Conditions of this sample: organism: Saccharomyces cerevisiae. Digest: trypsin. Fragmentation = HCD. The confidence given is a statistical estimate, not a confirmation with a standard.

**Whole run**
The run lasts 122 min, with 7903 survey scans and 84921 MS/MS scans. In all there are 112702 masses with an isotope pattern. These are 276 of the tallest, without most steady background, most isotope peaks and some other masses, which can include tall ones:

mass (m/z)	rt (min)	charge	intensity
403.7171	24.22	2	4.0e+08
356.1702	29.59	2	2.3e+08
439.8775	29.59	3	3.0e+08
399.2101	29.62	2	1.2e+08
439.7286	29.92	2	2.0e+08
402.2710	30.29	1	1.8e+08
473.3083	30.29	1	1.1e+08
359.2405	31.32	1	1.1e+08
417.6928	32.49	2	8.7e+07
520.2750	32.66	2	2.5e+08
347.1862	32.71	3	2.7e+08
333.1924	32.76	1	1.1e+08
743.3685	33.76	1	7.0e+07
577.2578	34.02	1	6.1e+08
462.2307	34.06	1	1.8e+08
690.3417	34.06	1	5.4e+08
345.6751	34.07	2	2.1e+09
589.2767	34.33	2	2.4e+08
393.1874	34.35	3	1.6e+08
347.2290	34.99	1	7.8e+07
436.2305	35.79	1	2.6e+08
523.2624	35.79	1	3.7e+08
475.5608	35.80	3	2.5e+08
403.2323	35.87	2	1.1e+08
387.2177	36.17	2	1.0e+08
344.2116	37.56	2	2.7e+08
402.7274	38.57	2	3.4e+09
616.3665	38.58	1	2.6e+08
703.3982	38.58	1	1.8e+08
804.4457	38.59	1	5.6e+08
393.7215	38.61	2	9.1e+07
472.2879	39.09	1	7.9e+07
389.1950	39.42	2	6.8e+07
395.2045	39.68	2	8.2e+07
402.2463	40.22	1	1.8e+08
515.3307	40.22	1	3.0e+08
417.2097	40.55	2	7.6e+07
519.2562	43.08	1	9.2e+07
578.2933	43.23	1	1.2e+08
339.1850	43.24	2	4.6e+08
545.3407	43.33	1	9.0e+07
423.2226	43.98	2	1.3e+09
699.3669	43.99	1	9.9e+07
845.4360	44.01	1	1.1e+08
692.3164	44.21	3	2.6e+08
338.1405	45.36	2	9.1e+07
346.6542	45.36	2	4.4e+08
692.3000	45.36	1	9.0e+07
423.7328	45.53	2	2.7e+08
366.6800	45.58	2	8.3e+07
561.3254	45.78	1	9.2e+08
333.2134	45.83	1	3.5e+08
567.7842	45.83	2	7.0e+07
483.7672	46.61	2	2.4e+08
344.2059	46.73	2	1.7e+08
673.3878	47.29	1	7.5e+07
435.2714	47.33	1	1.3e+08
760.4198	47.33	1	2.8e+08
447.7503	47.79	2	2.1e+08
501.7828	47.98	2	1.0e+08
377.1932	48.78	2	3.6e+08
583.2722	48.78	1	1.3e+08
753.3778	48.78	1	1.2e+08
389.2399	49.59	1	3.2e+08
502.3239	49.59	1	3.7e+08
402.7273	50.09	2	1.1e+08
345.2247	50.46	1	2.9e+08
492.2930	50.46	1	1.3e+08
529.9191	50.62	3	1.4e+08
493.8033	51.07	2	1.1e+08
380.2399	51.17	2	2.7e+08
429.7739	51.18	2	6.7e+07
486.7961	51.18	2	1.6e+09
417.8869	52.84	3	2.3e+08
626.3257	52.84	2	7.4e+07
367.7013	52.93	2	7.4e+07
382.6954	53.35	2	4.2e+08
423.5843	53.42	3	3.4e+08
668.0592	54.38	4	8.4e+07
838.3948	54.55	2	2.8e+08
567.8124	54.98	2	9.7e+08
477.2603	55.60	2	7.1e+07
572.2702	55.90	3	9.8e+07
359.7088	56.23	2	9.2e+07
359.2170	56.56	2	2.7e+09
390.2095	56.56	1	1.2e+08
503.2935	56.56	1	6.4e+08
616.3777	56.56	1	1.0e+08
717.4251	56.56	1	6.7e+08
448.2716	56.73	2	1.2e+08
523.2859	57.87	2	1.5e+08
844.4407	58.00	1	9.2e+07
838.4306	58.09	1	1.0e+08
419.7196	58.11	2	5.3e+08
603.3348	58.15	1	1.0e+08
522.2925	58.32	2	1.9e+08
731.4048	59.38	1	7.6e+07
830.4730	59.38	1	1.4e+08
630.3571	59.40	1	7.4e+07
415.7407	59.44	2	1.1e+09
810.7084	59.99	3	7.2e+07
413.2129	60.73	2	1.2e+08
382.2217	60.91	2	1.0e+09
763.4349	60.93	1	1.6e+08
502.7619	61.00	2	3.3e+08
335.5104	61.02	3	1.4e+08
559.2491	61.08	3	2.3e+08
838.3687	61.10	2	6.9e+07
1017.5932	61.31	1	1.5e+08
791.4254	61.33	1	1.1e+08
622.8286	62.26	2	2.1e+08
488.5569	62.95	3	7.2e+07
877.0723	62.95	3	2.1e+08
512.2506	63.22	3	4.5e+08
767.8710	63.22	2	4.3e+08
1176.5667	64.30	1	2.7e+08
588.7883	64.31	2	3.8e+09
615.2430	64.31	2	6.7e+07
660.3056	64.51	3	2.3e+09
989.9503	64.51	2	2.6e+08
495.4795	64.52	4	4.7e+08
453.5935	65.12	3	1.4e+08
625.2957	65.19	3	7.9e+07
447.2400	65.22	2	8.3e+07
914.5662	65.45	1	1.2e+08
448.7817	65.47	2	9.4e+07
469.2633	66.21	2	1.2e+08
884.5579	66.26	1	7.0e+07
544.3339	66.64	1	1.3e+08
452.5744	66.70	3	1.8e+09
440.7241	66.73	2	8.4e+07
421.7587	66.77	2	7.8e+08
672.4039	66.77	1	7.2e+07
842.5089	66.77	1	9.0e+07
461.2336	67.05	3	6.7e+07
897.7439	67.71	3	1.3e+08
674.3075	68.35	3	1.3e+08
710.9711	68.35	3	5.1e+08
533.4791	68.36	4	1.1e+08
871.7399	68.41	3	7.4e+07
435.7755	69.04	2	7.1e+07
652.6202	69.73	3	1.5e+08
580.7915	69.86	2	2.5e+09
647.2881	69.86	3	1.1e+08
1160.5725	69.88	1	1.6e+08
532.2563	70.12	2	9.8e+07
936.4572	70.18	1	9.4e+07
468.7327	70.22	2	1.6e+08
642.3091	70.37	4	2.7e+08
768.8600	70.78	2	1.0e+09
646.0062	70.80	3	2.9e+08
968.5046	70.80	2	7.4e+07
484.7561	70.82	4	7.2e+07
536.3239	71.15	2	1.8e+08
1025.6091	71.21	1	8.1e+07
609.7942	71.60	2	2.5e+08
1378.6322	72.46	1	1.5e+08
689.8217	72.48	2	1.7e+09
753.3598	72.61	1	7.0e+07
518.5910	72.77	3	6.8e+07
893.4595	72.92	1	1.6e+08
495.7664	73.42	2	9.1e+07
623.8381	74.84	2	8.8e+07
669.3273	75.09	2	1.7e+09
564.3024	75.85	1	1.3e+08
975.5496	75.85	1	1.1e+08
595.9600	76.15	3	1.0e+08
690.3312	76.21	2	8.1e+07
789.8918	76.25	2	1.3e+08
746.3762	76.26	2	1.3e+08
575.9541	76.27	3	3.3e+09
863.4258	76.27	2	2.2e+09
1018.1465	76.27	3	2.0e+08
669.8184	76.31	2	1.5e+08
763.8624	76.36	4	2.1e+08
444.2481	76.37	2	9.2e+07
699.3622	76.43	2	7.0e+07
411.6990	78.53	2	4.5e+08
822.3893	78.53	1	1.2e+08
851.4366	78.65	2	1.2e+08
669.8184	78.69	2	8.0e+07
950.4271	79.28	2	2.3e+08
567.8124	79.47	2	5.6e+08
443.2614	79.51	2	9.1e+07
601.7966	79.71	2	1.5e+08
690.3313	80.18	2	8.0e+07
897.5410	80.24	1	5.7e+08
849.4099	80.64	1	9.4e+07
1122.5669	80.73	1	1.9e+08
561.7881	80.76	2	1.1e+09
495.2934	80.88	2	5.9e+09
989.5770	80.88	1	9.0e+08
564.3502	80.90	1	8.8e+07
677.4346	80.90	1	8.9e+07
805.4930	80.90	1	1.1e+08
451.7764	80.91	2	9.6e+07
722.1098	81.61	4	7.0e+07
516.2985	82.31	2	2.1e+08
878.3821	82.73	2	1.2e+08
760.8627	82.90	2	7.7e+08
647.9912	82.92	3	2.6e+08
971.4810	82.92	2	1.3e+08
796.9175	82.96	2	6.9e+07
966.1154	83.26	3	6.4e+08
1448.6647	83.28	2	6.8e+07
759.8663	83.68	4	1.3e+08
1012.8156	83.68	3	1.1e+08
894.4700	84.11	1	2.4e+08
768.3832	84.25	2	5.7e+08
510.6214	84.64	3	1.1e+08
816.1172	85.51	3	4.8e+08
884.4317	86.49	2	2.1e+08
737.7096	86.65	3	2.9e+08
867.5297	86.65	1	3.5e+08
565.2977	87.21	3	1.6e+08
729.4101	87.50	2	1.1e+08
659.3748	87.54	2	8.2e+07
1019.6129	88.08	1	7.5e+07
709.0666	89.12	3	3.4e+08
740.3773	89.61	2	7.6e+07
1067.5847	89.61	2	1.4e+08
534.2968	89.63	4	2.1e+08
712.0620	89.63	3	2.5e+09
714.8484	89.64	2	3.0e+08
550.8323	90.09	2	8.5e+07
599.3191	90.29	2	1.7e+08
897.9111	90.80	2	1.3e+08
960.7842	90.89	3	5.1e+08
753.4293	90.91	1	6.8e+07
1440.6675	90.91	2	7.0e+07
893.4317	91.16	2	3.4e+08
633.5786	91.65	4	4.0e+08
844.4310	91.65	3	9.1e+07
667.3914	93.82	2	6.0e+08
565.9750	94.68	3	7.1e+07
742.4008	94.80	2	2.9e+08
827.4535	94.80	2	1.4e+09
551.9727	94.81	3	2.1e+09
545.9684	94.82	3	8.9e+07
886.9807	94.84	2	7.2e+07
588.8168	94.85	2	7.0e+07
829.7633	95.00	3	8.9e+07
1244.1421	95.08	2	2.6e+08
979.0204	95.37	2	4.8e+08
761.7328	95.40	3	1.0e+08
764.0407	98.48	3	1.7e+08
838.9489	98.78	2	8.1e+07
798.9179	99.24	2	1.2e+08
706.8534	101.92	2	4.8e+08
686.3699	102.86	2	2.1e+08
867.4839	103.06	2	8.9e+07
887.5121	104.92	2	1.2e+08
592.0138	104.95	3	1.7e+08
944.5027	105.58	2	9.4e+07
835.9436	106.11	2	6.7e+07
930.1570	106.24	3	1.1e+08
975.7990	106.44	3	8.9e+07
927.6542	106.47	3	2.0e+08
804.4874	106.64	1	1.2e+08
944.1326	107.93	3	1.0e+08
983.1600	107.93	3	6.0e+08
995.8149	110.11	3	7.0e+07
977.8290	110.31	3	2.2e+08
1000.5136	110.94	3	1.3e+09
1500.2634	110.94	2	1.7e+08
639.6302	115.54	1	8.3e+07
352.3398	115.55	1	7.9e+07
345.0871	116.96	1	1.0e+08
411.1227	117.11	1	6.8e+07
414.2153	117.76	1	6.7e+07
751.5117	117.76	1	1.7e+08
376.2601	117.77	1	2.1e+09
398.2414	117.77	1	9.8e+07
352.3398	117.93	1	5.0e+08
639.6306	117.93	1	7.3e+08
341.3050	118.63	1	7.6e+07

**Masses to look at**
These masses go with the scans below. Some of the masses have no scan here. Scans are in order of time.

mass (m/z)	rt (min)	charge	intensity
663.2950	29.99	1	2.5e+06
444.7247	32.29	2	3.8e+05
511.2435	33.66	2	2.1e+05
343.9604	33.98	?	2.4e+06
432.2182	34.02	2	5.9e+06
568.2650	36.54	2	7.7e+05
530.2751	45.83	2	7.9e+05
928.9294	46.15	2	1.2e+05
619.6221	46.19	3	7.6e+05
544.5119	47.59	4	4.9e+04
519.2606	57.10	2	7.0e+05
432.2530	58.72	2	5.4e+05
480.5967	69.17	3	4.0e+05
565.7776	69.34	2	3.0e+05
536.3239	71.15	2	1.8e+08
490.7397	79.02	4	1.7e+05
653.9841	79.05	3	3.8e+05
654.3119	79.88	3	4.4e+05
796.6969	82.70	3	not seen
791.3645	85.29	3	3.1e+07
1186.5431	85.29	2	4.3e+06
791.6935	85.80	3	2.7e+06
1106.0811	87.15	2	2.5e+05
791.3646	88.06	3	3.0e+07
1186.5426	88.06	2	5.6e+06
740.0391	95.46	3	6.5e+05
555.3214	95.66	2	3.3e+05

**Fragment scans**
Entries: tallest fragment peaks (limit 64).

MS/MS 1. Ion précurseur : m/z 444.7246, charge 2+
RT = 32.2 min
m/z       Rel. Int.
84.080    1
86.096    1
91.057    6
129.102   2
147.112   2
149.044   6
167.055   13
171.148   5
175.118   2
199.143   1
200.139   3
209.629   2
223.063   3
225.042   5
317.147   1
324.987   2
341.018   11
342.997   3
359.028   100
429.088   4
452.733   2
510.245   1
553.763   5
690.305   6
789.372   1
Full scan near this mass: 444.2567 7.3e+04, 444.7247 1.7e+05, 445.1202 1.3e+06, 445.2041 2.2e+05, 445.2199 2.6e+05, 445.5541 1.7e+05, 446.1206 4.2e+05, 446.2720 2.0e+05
Matched peaks: 690.305 y_7, 171.148 a_2, 129.102 y_1-18, 147.112 y_1, 789.372 y_8, 199.143 b_2, 84.080 imm. K-17, 317.147 y_6(2+)
Candidates, best first:
  VVGNDAGEK: 0.90

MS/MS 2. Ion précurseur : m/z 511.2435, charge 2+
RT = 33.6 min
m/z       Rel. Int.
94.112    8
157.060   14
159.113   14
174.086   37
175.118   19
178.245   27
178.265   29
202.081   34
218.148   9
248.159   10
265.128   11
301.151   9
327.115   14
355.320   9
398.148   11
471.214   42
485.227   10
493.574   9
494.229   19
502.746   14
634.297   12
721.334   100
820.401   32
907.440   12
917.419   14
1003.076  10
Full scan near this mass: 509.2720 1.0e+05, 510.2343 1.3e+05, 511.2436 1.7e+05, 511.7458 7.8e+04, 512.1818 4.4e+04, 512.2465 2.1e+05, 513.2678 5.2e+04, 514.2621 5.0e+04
Matched peaks: 721.334 y_6, 174.086 a_2, 202.081 b_2, 820.401 y_7, 907.440 y_8, 634.297 y_5, 248.159 y_2, 301.151 b_3
Candidates, best first:
  NSVSEQETK: 0.99

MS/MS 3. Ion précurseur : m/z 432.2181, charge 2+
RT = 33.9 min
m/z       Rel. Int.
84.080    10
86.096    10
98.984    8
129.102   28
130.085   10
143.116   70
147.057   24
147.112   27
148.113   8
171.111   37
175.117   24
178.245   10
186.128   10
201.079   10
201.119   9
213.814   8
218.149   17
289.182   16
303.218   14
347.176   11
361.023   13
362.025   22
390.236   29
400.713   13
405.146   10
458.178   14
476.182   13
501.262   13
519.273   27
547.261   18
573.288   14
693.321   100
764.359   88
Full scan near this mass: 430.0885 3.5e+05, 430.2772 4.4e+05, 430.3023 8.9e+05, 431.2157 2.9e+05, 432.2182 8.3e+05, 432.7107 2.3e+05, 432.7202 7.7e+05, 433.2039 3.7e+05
Matched peaks: 693.321 y_6, 764.359 y_7, 143.116 a_2, 171.111 b_2, 390.236 y_4, 129.102 y_1-18, 147.112 y_1, 519.273 y_5, 218.149 y_2, 289.182 y_3, 476.182 int AC[+71.0371]ET, 501.262 y_5-18, 84.080 imm. K-17, 130.085 y_1-17, 201.119 y_2-17
Candidates, best first:
  VAC[+71.0371]ETAAK: 0.90

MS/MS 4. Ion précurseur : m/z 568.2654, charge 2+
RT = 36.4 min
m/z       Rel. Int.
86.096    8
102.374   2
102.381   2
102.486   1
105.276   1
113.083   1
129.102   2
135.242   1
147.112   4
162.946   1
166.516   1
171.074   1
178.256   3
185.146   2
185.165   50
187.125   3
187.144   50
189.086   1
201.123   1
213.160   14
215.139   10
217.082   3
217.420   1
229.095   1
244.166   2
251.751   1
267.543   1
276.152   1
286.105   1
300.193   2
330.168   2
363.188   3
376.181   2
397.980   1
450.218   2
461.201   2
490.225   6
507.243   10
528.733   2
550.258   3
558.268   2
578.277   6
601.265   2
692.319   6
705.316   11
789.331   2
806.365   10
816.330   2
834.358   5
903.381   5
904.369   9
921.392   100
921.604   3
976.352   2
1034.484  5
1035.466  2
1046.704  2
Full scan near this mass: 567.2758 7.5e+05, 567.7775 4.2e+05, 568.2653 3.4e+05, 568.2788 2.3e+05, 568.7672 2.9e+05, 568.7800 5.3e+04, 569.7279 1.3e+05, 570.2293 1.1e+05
Matched peaks: 921.392 y_9, 187.144 a_2, 806.365 y_8, 507.243 y_5, 215.139 b_2, 904.369 y_9-17, 86.096 imm. L/I, 578.277 y_6, 692.319 y_7, 903.381 y_9-18, 1034.484 y_10, 147.112 y_1, 217.082 int SE, 363.188 y_3, 450.218 y_4, 330.168 b_3, 461.201 y_9(2+), 789.331 y_8-17, 129.102 y_1-18, 276.152 y_2, 229.095 int NN, 189.086 int SE-28
Candidates, best first:
  TLDNNAGSSEK: 0.99
Probable second peptide in the scan: VISESQNNDK (2+), giving 213.160 b_2, 300.193 b_3, 376.181 y_3, 490.225 y_4, 705.316 y_6, 834.358 y_7

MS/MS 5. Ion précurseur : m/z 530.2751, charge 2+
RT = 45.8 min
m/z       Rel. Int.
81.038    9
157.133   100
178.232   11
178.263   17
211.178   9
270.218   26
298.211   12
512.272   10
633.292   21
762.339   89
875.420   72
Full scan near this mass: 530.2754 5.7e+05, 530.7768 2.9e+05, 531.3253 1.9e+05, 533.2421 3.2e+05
Matched peaks: 157.133 a_2, 762.339 y_6, 875.420 y_7, 270.218 a_3, 298.211 b_3
Candidates, best first:
  IALQEDTNR: 0.85

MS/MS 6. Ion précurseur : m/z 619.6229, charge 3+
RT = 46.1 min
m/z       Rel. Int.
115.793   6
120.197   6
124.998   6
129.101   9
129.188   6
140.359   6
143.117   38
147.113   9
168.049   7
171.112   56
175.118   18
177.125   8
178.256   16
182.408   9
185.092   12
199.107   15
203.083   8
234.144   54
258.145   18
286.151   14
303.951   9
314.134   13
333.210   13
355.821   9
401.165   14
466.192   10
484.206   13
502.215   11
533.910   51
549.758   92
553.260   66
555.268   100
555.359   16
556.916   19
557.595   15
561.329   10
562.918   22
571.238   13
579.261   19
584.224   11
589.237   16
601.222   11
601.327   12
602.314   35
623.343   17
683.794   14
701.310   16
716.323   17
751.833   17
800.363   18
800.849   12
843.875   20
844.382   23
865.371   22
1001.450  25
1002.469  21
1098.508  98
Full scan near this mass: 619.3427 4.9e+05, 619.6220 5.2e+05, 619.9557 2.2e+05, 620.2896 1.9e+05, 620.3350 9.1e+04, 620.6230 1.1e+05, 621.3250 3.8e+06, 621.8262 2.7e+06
Matched peaks: 1098.508 y_10, 549.758 y_10(2+), 553.260 b_6-18, 171.112 b_2, 234.144 y_2, 533.910 y_15(3+), 143.117 a_2, 1001.450 y_9, 844.382 y_16(2+)+i, 562.918 y_16(3+), 843.875 y_16(2+), 579.261 y_5, 258.145 b_3, 800.363 y_15(2+), 751.833 y_14(2+), 716.323 y_6, 701.310 y_13(2+), 199.107 int PT, 401.165 int SPTD, 314.134 int PTD, 185.092 int SP, 502.215 int PTDST, 129.101 y_1-18, 147.113 y_1
Candidates, best first:
  AVSPTDSTPPSTHTEDSK: 0.99

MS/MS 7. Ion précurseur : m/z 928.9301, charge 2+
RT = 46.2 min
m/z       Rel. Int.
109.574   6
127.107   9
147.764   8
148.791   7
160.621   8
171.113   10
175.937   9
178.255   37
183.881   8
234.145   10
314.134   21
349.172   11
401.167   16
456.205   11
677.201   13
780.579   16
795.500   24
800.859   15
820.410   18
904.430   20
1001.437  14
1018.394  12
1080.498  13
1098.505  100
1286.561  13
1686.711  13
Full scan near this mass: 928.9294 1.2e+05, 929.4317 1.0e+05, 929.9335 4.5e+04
The same neutral mass as scan 6, at another charge and at about the same time. Shared peaks include scan 6's b_2, y_2 and y_10.
Matched peaks: 1098.505 y_10, 314.134 int PTD, 401.167 int SPTD, 1080.498 y_10-18, 349.172 y_3, 171.113 b_2, 234.145 y_2
Candidates, best first:
  AVSPTDSTPPSTHTEDSK: 0.90

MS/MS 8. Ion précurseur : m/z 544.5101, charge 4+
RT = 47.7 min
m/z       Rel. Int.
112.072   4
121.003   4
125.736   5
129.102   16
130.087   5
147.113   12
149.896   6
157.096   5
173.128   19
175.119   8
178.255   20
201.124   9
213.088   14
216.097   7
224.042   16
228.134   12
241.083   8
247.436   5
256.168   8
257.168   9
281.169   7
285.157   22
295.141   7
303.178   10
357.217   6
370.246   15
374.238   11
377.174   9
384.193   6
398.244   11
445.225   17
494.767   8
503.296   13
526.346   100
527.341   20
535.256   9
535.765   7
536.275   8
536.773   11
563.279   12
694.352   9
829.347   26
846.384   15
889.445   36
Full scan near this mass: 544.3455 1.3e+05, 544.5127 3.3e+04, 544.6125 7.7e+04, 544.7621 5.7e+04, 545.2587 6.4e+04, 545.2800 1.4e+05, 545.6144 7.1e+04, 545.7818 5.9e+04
Matched peaks: none
Candidates, best first: no reliable match

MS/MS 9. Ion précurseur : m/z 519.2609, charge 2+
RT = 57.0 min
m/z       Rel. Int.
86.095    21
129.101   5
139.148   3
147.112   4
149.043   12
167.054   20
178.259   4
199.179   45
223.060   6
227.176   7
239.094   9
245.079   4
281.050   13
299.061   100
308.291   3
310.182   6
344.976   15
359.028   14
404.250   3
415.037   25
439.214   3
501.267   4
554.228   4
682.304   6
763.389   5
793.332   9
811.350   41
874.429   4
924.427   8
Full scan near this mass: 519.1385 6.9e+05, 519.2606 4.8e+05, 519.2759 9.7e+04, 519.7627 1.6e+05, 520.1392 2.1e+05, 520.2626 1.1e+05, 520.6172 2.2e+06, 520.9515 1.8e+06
Matched peaks: 199.179 a_2, 811.350 y_6, 86.095 imm. L/I, 793.332 y_6-18, 924.427 y_7, 227.176 b_2, 682.304 y_5, 310.182 y_2, 129.101 y_1-18, 147.112 y_1, 439.214 y_3
Candidates, best first:
  LIEQDEYK: 0.99

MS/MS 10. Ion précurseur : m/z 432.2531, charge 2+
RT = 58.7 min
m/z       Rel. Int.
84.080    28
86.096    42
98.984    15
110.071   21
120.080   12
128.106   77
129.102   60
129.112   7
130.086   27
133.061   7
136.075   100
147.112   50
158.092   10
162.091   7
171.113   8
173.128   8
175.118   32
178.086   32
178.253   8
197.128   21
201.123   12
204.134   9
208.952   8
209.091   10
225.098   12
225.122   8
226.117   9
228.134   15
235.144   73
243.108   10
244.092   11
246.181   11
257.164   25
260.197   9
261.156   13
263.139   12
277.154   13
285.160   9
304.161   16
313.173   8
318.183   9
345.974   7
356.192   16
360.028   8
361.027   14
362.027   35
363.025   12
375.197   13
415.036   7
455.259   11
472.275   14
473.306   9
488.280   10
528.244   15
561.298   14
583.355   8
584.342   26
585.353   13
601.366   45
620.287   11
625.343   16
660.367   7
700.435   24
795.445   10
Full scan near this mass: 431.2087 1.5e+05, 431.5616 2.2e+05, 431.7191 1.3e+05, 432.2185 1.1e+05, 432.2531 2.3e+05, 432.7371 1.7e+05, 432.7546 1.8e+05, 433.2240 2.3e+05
Matched peaks: 136.075 imm. Y, 235.144 a_2, 129.102 y_1-18, 147.112 y_1, 601.366 y_5, 86.096 imm. L/I, 84.080 imm. K-17, 130.086 y_1-17, 584.342 y_5-17, 700.435 y_6, 356.192 int QNI, 263.139 b_2, 246.181 y_2, 455.259 int VQNI, 473.306 y_4
Candidates, best first:
  YVQNIVK: 0.99

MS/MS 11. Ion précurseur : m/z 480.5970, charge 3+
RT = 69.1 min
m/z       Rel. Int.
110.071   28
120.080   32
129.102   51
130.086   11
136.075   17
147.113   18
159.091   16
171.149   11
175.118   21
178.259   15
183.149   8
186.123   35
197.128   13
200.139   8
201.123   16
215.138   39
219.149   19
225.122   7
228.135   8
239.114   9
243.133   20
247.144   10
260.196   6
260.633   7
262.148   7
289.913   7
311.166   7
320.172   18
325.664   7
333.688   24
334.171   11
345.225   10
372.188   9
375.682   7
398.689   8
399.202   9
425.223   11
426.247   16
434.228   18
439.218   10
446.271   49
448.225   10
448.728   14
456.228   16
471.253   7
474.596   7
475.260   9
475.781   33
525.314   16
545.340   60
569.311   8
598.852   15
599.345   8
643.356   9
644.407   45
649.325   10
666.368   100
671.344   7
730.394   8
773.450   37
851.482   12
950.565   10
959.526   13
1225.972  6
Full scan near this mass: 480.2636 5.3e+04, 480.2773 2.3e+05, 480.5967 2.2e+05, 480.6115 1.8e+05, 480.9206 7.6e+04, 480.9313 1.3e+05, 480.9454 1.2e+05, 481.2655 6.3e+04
Matched peaks: 545.340 y_5, 446.271 y_4, 644.407 y_6, 773.450 y_7, 110.071 imm. H, 175.118 y_1, 159.091 imm. W, 959.526 y_8, 334.171 b_5(2+), 649.325 b_5-18, 448.225 b_7(2+), 345.225 y_3, 439.218 b_7-18(2+), 239.114 b_2, 398.689 b_6(2+), 474.596 prec-18(3+)
Candidates, best first:
  HTNKWEVVTGIR: 0.99

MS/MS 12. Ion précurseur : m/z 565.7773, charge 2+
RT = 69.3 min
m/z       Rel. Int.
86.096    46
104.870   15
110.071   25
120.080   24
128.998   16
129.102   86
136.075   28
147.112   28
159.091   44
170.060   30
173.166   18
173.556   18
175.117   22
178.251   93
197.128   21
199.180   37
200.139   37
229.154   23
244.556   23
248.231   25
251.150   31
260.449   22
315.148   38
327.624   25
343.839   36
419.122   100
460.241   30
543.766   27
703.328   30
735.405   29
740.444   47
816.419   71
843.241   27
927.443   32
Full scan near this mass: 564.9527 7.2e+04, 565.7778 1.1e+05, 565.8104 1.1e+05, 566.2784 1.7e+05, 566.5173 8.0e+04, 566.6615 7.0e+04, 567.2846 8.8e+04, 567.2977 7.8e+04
Matched peaks: 129.102 y_1-18, 816.419 y_7, 86.096 imm. L/I, 159.091 imm. W, 315.148 b_2, 927.443 y_8-17, 703.328 y_6, 460.241 y_4, 147.112 y_1
Candidates, best first:
  WQINEPSEK: 0.85

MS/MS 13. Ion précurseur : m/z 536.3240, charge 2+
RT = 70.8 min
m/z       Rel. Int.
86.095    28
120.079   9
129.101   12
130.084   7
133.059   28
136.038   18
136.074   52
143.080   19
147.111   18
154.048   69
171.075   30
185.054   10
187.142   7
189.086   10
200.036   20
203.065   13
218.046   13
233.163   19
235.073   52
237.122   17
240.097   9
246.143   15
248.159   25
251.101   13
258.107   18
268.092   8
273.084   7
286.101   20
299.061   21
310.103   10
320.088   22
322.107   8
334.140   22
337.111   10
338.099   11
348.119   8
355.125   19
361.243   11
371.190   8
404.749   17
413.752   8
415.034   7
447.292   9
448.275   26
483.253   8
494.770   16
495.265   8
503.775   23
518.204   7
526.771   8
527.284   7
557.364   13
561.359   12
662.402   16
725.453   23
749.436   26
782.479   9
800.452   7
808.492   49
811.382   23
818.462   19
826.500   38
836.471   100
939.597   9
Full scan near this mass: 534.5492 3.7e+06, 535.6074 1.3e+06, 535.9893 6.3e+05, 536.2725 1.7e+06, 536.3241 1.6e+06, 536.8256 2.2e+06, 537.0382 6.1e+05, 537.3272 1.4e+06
Matched peaks: none
Candidates, best first: no peptide assigned

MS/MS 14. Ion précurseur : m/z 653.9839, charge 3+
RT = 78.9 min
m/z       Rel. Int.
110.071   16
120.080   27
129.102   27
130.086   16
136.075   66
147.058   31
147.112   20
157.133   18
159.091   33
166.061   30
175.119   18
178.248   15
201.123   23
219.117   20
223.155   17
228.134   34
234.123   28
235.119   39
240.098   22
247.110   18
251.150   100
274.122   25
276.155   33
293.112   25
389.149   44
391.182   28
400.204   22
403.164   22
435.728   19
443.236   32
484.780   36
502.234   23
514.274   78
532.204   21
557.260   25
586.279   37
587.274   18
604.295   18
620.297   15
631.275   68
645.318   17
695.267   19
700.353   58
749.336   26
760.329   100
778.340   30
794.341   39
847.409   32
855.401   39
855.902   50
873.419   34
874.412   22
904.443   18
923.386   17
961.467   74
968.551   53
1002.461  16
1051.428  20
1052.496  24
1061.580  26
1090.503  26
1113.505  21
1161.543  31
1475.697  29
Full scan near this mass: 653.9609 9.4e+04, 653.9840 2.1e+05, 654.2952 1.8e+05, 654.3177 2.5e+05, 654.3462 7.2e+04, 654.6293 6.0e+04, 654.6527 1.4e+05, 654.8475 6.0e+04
Matched peaks: 251.150 b_2, 514.274 y_5, 961.467 y_9, 700.353 y_6, 855.902 y_15(2+)+i, 855.401 y_15(2+), 159.091 imm. W, 847.409 y_7, 443.236 y_4, 1161.543 y_11, 1475.697 y_13, 120.080 imm. F, 1090.503 y_10, 749.336 int PHWQAE, 557.260 b_10(2+), 400.204 b_6(2+), 435.728 b_7(2+), 904.443 y_8, 175.119 y_1, 223.155 a_2, 110.071 imm. H, 620.297 int PHWQA
Candidates, best first:
  LHPHWQAEGGFWANGPR: 0.99

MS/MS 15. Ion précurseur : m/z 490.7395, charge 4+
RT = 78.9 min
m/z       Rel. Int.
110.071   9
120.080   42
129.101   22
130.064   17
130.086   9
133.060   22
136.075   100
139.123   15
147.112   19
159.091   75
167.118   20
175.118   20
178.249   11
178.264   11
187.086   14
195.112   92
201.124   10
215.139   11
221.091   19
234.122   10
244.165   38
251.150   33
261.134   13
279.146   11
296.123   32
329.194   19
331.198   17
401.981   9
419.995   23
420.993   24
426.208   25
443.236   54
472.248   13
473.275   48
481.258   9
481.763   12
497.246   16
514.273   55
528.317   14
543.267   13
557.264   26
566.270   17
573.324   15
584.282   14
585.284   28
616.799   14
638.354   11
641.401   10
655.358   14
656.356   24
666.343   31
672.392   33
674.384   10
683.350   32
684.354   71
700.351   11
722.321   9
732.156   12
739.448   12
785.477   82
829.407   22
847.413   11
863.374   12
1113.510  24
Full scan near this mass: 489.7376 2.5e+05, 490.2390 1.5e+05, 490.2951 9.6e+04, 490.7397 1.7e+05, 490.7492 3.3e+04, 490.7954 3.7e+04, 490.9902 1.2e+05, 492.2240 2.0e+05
The same neutral mass as scan 14, in a different charge state and at about the same time. Shared peaks include that scan's b_2, b_10(2+), y_1, y_4, y_5, y_6 and y_7.
Matched peaks: 159.091 imm. W, 514.273 y_5, 443.236 y_4, 120.080 imm. F, 251.150 b_2, 557.264 b_10(2+), 426.208 y_4-17, 1113.510 b_10, 175.118 y_1, 329.194 y_3, 497.246 y_5-17, 700.351 y_6, 847.413 y_7, 110.071 imm. H
Candidates, best first:
  LHPHWQAEGGFWANGPR: 0.90

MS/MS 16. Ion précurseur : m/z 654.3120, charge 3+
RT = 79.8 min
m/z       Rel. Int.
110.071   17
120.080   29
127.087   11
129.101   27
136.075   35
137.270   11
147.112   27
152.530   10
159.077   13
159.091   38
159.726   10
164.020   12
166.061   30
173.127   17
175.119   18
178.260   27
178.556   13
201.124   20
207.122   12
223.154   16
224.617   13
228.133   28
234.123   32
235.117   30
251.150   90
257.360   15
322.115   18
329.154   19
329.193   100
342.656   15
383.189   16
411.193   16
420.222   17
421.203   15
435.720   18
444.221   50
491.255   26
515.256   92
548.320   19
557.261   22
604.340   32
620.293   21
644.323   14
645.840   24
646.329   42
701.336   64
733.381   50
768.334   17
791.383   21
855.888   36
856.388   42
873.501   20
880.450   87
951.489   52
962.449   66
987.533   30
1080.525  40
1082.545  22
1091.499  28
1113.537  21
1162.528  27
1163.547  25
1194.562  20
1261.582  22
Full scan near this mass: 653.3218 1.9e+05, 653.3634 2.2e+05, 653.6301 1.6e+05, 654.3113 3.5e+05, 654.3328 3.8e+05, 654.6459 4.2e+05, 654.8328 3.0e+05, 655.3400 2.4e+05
Against scan 14, this peptide measures about 0.98 Da heavier. The peaks in common include that scan's b_2, b_7(2+), b_10(2+) and y_1. Moved by the same mass: that scan's y_4 to 444.221, y_5 to 515.256, y_6 to 701.336, y_9 to 962.449, y_10 to 1091.499.
Matched peaks: 329.193 y_3, 515.256 y_5, 251.150 b_2, 962.449 y_9, 701.336 y_6, 444.221 y_4, 856.388 y_15(2+)+i, 159.091 imm. W, 855.888 y_15(2+), 235.117 int HP, 120.080 imm. F, 1091.499 y_10, 1162.528 y_11, 557.261 b_10(2+), 1113.537 b_10, 620.293 int PHWQA, 435.720 b_7(2+), 175.119 y_1, 110.071 imm. H, 223.154 a_2, 342.656 y_6-17(2+), 207.122 int HP-28
Candidates, best first:
  LHPHWQAEGGFWAN[Deamidated]GPR: 0.99

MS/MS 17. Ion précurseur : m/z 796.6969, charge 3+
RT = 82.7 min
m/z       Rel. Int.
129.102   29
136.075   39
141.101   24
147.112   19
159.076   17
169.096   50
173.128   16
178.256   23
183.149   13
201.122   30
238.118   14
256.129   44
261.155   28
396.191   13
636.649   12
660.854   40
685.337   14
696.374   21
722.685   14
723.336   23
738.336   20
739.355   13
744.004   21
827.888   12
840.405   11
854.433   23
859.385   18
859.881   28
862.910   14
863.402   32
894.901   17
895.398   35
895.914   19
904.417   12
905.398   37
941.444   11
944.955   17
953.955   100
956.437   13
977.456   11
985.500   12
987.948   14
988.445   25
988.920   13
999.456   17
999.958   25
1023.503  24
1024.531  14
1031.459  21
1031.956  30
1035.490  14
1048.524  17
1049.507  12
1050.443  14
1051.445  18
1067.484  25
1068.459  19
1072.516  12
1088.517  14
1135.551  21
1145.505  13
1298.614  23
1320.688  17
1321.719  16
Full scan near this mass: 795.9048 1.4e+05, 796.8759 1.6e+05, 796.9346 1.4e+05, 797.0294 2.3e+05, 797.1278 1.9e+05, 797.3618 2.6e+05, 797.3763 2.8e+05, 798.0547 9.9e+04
Matched peaks: 256.129 b_3, 136.075 imm. Y, 895.398 y_16(2+)+i, 1031.956 y_18(2+)+i, 129.102 y_1-18, 859.881 y_15(2+)+i, 261.155 y_2, 988.445 y_17(2+)+i, 999.958 y_18-64(2+)+i, 854.433 y_7, 1298.614 y_11, 1031.459 y_18(2+), 744.004 y_20(3+), 1135.551 y_10, 147.112 y_1, 859.385 y_15(2+), 999.456 y_18-64(2+), 894.901 y_16(2+), 159.076 b_2, 1048.524 y_9, 987.948 y_17(2+), 238.118 b_3-18, 685.337 y_12(2+), 862.910 y_16-64(2+), 396.191 b_5-18
Candidates, best first:
  GTPASWASM[Oxidation]NAYSGHSFIM[Oxidation]VNK: 0.99

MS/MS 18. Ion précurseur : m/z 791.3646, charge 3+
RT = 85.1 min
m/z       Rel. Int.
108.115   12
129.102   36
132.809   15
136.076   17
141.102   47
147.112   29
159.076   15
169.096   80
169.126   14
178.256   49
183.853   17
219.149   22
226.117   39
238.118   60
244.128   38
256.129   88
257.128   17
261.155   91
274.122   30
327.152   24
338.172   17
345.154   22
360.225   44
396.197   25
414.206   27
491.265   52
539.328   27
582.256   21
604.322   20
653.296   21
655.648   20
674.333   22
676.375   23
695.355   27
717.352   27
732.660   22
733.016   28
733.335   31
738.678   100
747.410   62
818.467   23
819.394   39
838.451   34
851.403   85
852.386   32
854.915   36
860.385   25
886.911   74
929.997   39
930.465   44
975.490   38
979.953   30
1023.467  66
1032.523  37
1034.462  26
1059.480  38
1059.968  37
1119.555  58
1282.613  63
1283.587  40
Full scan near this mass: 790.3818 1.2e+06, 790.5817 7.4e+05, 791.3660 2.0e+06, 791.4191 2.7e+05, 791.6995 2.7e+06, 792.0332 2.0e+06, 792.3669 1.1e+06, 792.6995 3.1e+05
Against scan 17, this peptide measures about 16.00 Da lighter. Recurring here: that scan's b_2, b_3, y_1 and y_2. Moved by the same mass, divided by the ion's charge: that scan's y_7 to 838.451, y_9 to 1032.523, y_10 to 1119.555, y_11 to 1282.613, y_15(2+) to 851.403.
Matched peaks: 738.678 y_20(3+), 261.155 y_2, 256.129 b_3, 851.403 y_15(2+), 169.096 int PA, 886.911 y_16(2+), 1023.467 y_18(2+), 1282.613 y_11, 238.118 b_3-18, 1119.555 y_10, 491.265 y_4, 141.102 int PA-28, 360.225 y_3, 819.394 y_15-64(2+), 975.490 y_8, 244.128 y_2-17, 1032.523 y_9, 854.915 y_16-64(2+), 129.102 y_1-18, 838.451 y_7, 979.953 y_17(2+), 147.112 y_1, 414.206 b_5, 345.154 int ASW, 653.296 b_7-18, 582.256 b_6-18, 136.076 imm. Y, 159.076 b_2
Candidates, best first:
  GTPASWASM[Oxidation]NAYSGHSFIMVNK: 0.99

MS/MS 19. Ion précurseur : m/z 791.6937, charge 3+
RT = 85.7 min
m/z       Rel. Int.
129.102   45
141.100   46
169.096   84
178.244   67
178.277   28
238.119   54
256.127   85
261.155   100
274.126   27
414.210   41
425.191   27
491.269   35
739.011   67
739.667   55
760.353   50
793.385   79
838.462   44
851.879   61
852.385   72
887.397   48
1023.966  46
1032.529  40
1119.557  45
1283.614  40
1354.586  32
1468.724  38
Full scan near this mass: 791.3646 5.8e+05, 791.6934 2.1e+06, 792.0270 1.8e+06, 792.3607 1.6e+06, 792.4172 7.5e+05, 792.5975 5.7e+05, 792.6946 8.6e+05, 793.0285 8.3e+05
Against scan 18, this peptide measures about 0.99 Da heavier. Recurring here: scan 18's b_3, y_2, y_4, y_9 and y_10. Shifted by that mass, divided by the ion's charge: that scan's y_15(2+) to 851.879, y_16(2+) to 887.397, y_18(2+) to 1023.966.
Matched peaks: 261.155 y_2, 256.127 b_3, 169.096 int PA, 852.385 y_15(2+)+i, 851.879 y_15(2+), 238.119 b_3-18, 887.397 y_16(2+), 141.100 int PA-28, 1023.966 y_18(2+), 129.102 y_1-18, 1119.557 y_10, 1032.529 y_9, 491.269 y_4
Candidates, best first:
  GTPASWASM[Oxidation]N[Deamidated]AYSGHSFIMVNK: 0.70

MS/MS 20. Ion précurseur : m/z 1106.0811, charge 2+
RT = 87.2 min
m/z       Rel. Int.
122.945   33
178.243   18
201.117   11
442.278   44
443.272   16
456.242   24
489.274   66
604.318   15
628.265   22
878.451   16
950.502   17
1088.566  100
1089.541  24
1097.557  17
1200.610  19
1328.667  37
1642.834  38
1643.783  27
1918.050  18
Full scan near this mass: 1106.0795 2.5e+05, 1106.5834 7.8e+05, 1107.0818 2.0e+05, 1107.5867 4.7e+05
Matched peaks: 442.278 y_4, 1642.834 y_17, 1328.667 y_13, 456.242 b_4, 1200.610 y_11, 950.502 y_9, 1097.557 prec-17(2+), 878.451 y_18(2+)
Candidates, best first:
  LLNDIGGSIGAYSHSQGVPGIR: 0.90

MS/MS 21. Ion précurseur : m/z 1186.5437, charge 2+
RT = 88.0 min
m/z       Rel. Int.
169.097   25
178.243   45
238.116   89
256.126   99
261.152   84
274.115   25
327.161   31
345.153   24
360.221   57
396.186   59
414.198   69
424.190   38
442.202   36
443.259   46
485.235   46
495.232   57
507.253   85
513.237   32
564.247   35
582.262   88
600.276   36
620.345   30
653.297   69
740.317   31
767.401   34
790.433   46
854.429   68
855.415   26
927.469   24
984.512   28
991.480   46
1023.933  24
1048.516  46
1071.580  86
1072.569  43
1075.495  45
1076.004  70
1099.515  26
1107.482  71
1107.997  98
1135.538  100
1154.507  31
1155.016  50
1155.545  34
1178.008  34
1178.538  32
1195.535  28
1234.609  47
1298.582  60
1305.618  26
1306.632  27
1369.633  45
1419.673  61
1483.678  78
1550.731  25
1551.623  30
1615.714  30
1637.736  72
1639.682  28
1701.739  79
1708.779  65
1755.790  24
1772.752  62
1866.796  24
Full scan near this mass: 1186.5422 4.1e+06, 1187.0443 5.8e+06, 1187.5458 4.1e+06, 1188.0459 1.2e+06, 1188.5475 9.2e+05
The same neutral mass as scan 18, at another charge, but 3 min later. A modification may sit on another residue here, which would move the fragments between the two sites. The peaks in common include scan 18's b_3, b_5, y_2 and y_3.
Matched peaks: 1135.538 y_10, 256.126 b_3, 238.116 b_3-18, 582.262 b_6-18, 507.253 y_4, 261.152 y_2, 1701.739 y_15, 1483.678 y_13, 1107.482 y_20(2+), 1076.004 y_20-64(2+)+i, 653.297 b_7-18, 414.198 b_5, 854.429 y_7, 1708.779 y_16-64, 1772.752 y_16, 1298.582 y_11, 396.186 b_5-18, 360.221 y_3, 1234.609 y_11-64, 991.480 y_8, 790.433 y_7-64, 1048.516 y_9, 1075.495 y_20-64(2+), 1369.633 y_12, 600.276 b_6, 442.202 int PASW, 1178.008 prec-17(2+), 767.401 y_6, 513.237 int PASWA, 327.161 b_4, 740.317 b_8-18, 620.345 y_5, 984.512 y_9-64, 1550.731 y_14-64, 274.115 int SW, 345.153 int ASW, 1755.790 y_16-17
Candidates, best first:
  GTPASWASMNAYSGHSFIM[Oxidation]VNK: 0.99

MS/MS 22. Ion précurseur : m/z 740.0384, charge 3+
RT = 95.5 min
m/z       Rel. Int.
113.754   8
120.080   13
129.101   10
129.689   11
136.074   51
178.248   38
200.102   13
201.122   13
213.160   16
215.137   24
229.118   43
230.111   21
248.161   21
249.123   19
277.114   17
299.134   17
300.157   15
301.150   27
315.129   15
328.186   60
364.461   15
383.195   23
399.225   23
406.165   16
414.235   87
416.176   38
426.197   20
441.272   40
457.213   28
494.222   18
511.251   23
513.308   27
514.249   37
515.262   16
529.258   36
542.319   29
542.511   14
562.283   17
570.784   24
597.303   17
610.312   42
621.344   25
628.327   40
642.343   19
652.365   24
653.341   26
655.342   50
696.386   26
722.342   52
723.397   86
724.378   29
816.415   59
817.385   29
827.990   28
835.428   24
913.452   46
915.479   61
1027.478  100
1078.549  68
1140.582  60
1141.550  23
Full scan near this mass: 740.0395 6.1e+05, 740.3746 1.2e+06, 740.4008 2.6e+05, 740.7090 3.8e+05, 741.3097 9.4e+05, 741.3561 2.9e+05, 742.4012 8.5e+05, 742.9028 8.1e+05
Matched peaks: none
Candidates, best first: no reliable match

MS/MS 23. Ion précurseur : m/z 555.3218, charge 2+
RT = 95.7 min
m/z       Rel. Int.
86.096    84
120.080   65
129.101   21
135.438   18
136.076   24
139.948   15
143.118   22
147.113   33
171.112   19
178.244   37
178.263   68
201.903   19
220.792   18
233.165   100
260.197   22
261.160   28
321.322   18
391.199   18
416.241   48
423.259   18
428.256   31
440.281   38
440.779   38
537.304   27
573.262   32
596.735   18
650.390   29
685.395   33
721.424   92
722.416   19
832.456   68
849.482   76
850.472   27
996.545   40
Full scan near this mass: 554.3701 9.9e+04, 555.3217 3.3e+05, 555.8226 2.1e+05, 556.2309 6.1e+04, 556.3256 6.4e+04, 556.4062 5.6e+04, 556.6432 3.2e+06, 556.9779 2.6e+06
Matched peaks: 233.165 a_2, 721.424 y_6, 86.096 imm. L/I, 849.482 y_7, 832.456 y_7-17, 120.080 imm. F, 996.545 y_8, 147.113 y_1, 650.390 y_5, 261.160 b_2, 537.304 y_4, 136.076 imm. Y, 260.197 y_2, 129.101 y_1-18, 423.259 y_3, 391.199 int LNY
Candidates, best first:
  LFQALNYLK: 0.99

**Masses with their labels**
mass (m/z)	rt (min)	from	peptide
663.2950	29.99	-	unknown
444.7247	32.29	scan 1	VVGNDAGEK
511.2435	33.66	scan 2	NSVSEQETK
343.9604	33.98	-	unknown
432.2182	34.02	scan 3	VAC[+71.0371]ETAAK
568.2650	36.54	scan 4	TLDNNAGSSEK
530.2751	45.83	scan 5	IALQEDTNR
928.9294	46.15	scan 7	AVSPTDSTPPSTHTEDSK
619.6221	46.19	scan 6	AVSPTDSTPPSTHTEDSK
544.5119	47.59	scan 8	unknown
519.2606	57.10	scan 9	LIEQDEYK
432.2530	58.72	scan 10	YVQNIVK
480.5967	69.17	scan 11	HTNKWEVVTGIR
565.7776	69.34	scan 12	WQINEPSEK
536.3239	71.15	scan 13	unknown
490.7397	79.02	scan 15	LHPHWQAEGGFWANGPR
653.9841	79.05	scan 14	LHPHWQAEGGFWANGPR
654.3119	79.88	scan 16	LHPHWQAEGGFWAN[Deamidated]GPR
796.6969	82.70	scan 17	GTPASWASM[Oxidation]NAYSGHSFIM[Oxidation]VNK
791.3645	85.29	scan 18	GTPASWASM[Oxidation]NAYSGHSFIMVNK
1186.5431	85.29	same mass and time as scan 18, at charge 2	GTPASWASM[Oxidation]NAYSGHSFIMVNK
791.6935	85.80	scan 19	GTPASWASM[Oxidation]N[Deamidated]AYSGHSFIMVNK (uncertain)
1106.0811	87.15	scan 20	LLNDIGGSIGAYSHSQGVPGIR
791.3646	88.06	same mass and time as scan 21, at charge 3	GTPASWASMNAYSGHSFIM[Oxidation]VNK
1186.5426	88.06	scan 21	GTPASWASMNAYSGHSFIM[Oxidation]VNK
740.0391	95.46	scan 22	unknown
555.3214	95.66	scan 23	LFQALNYLK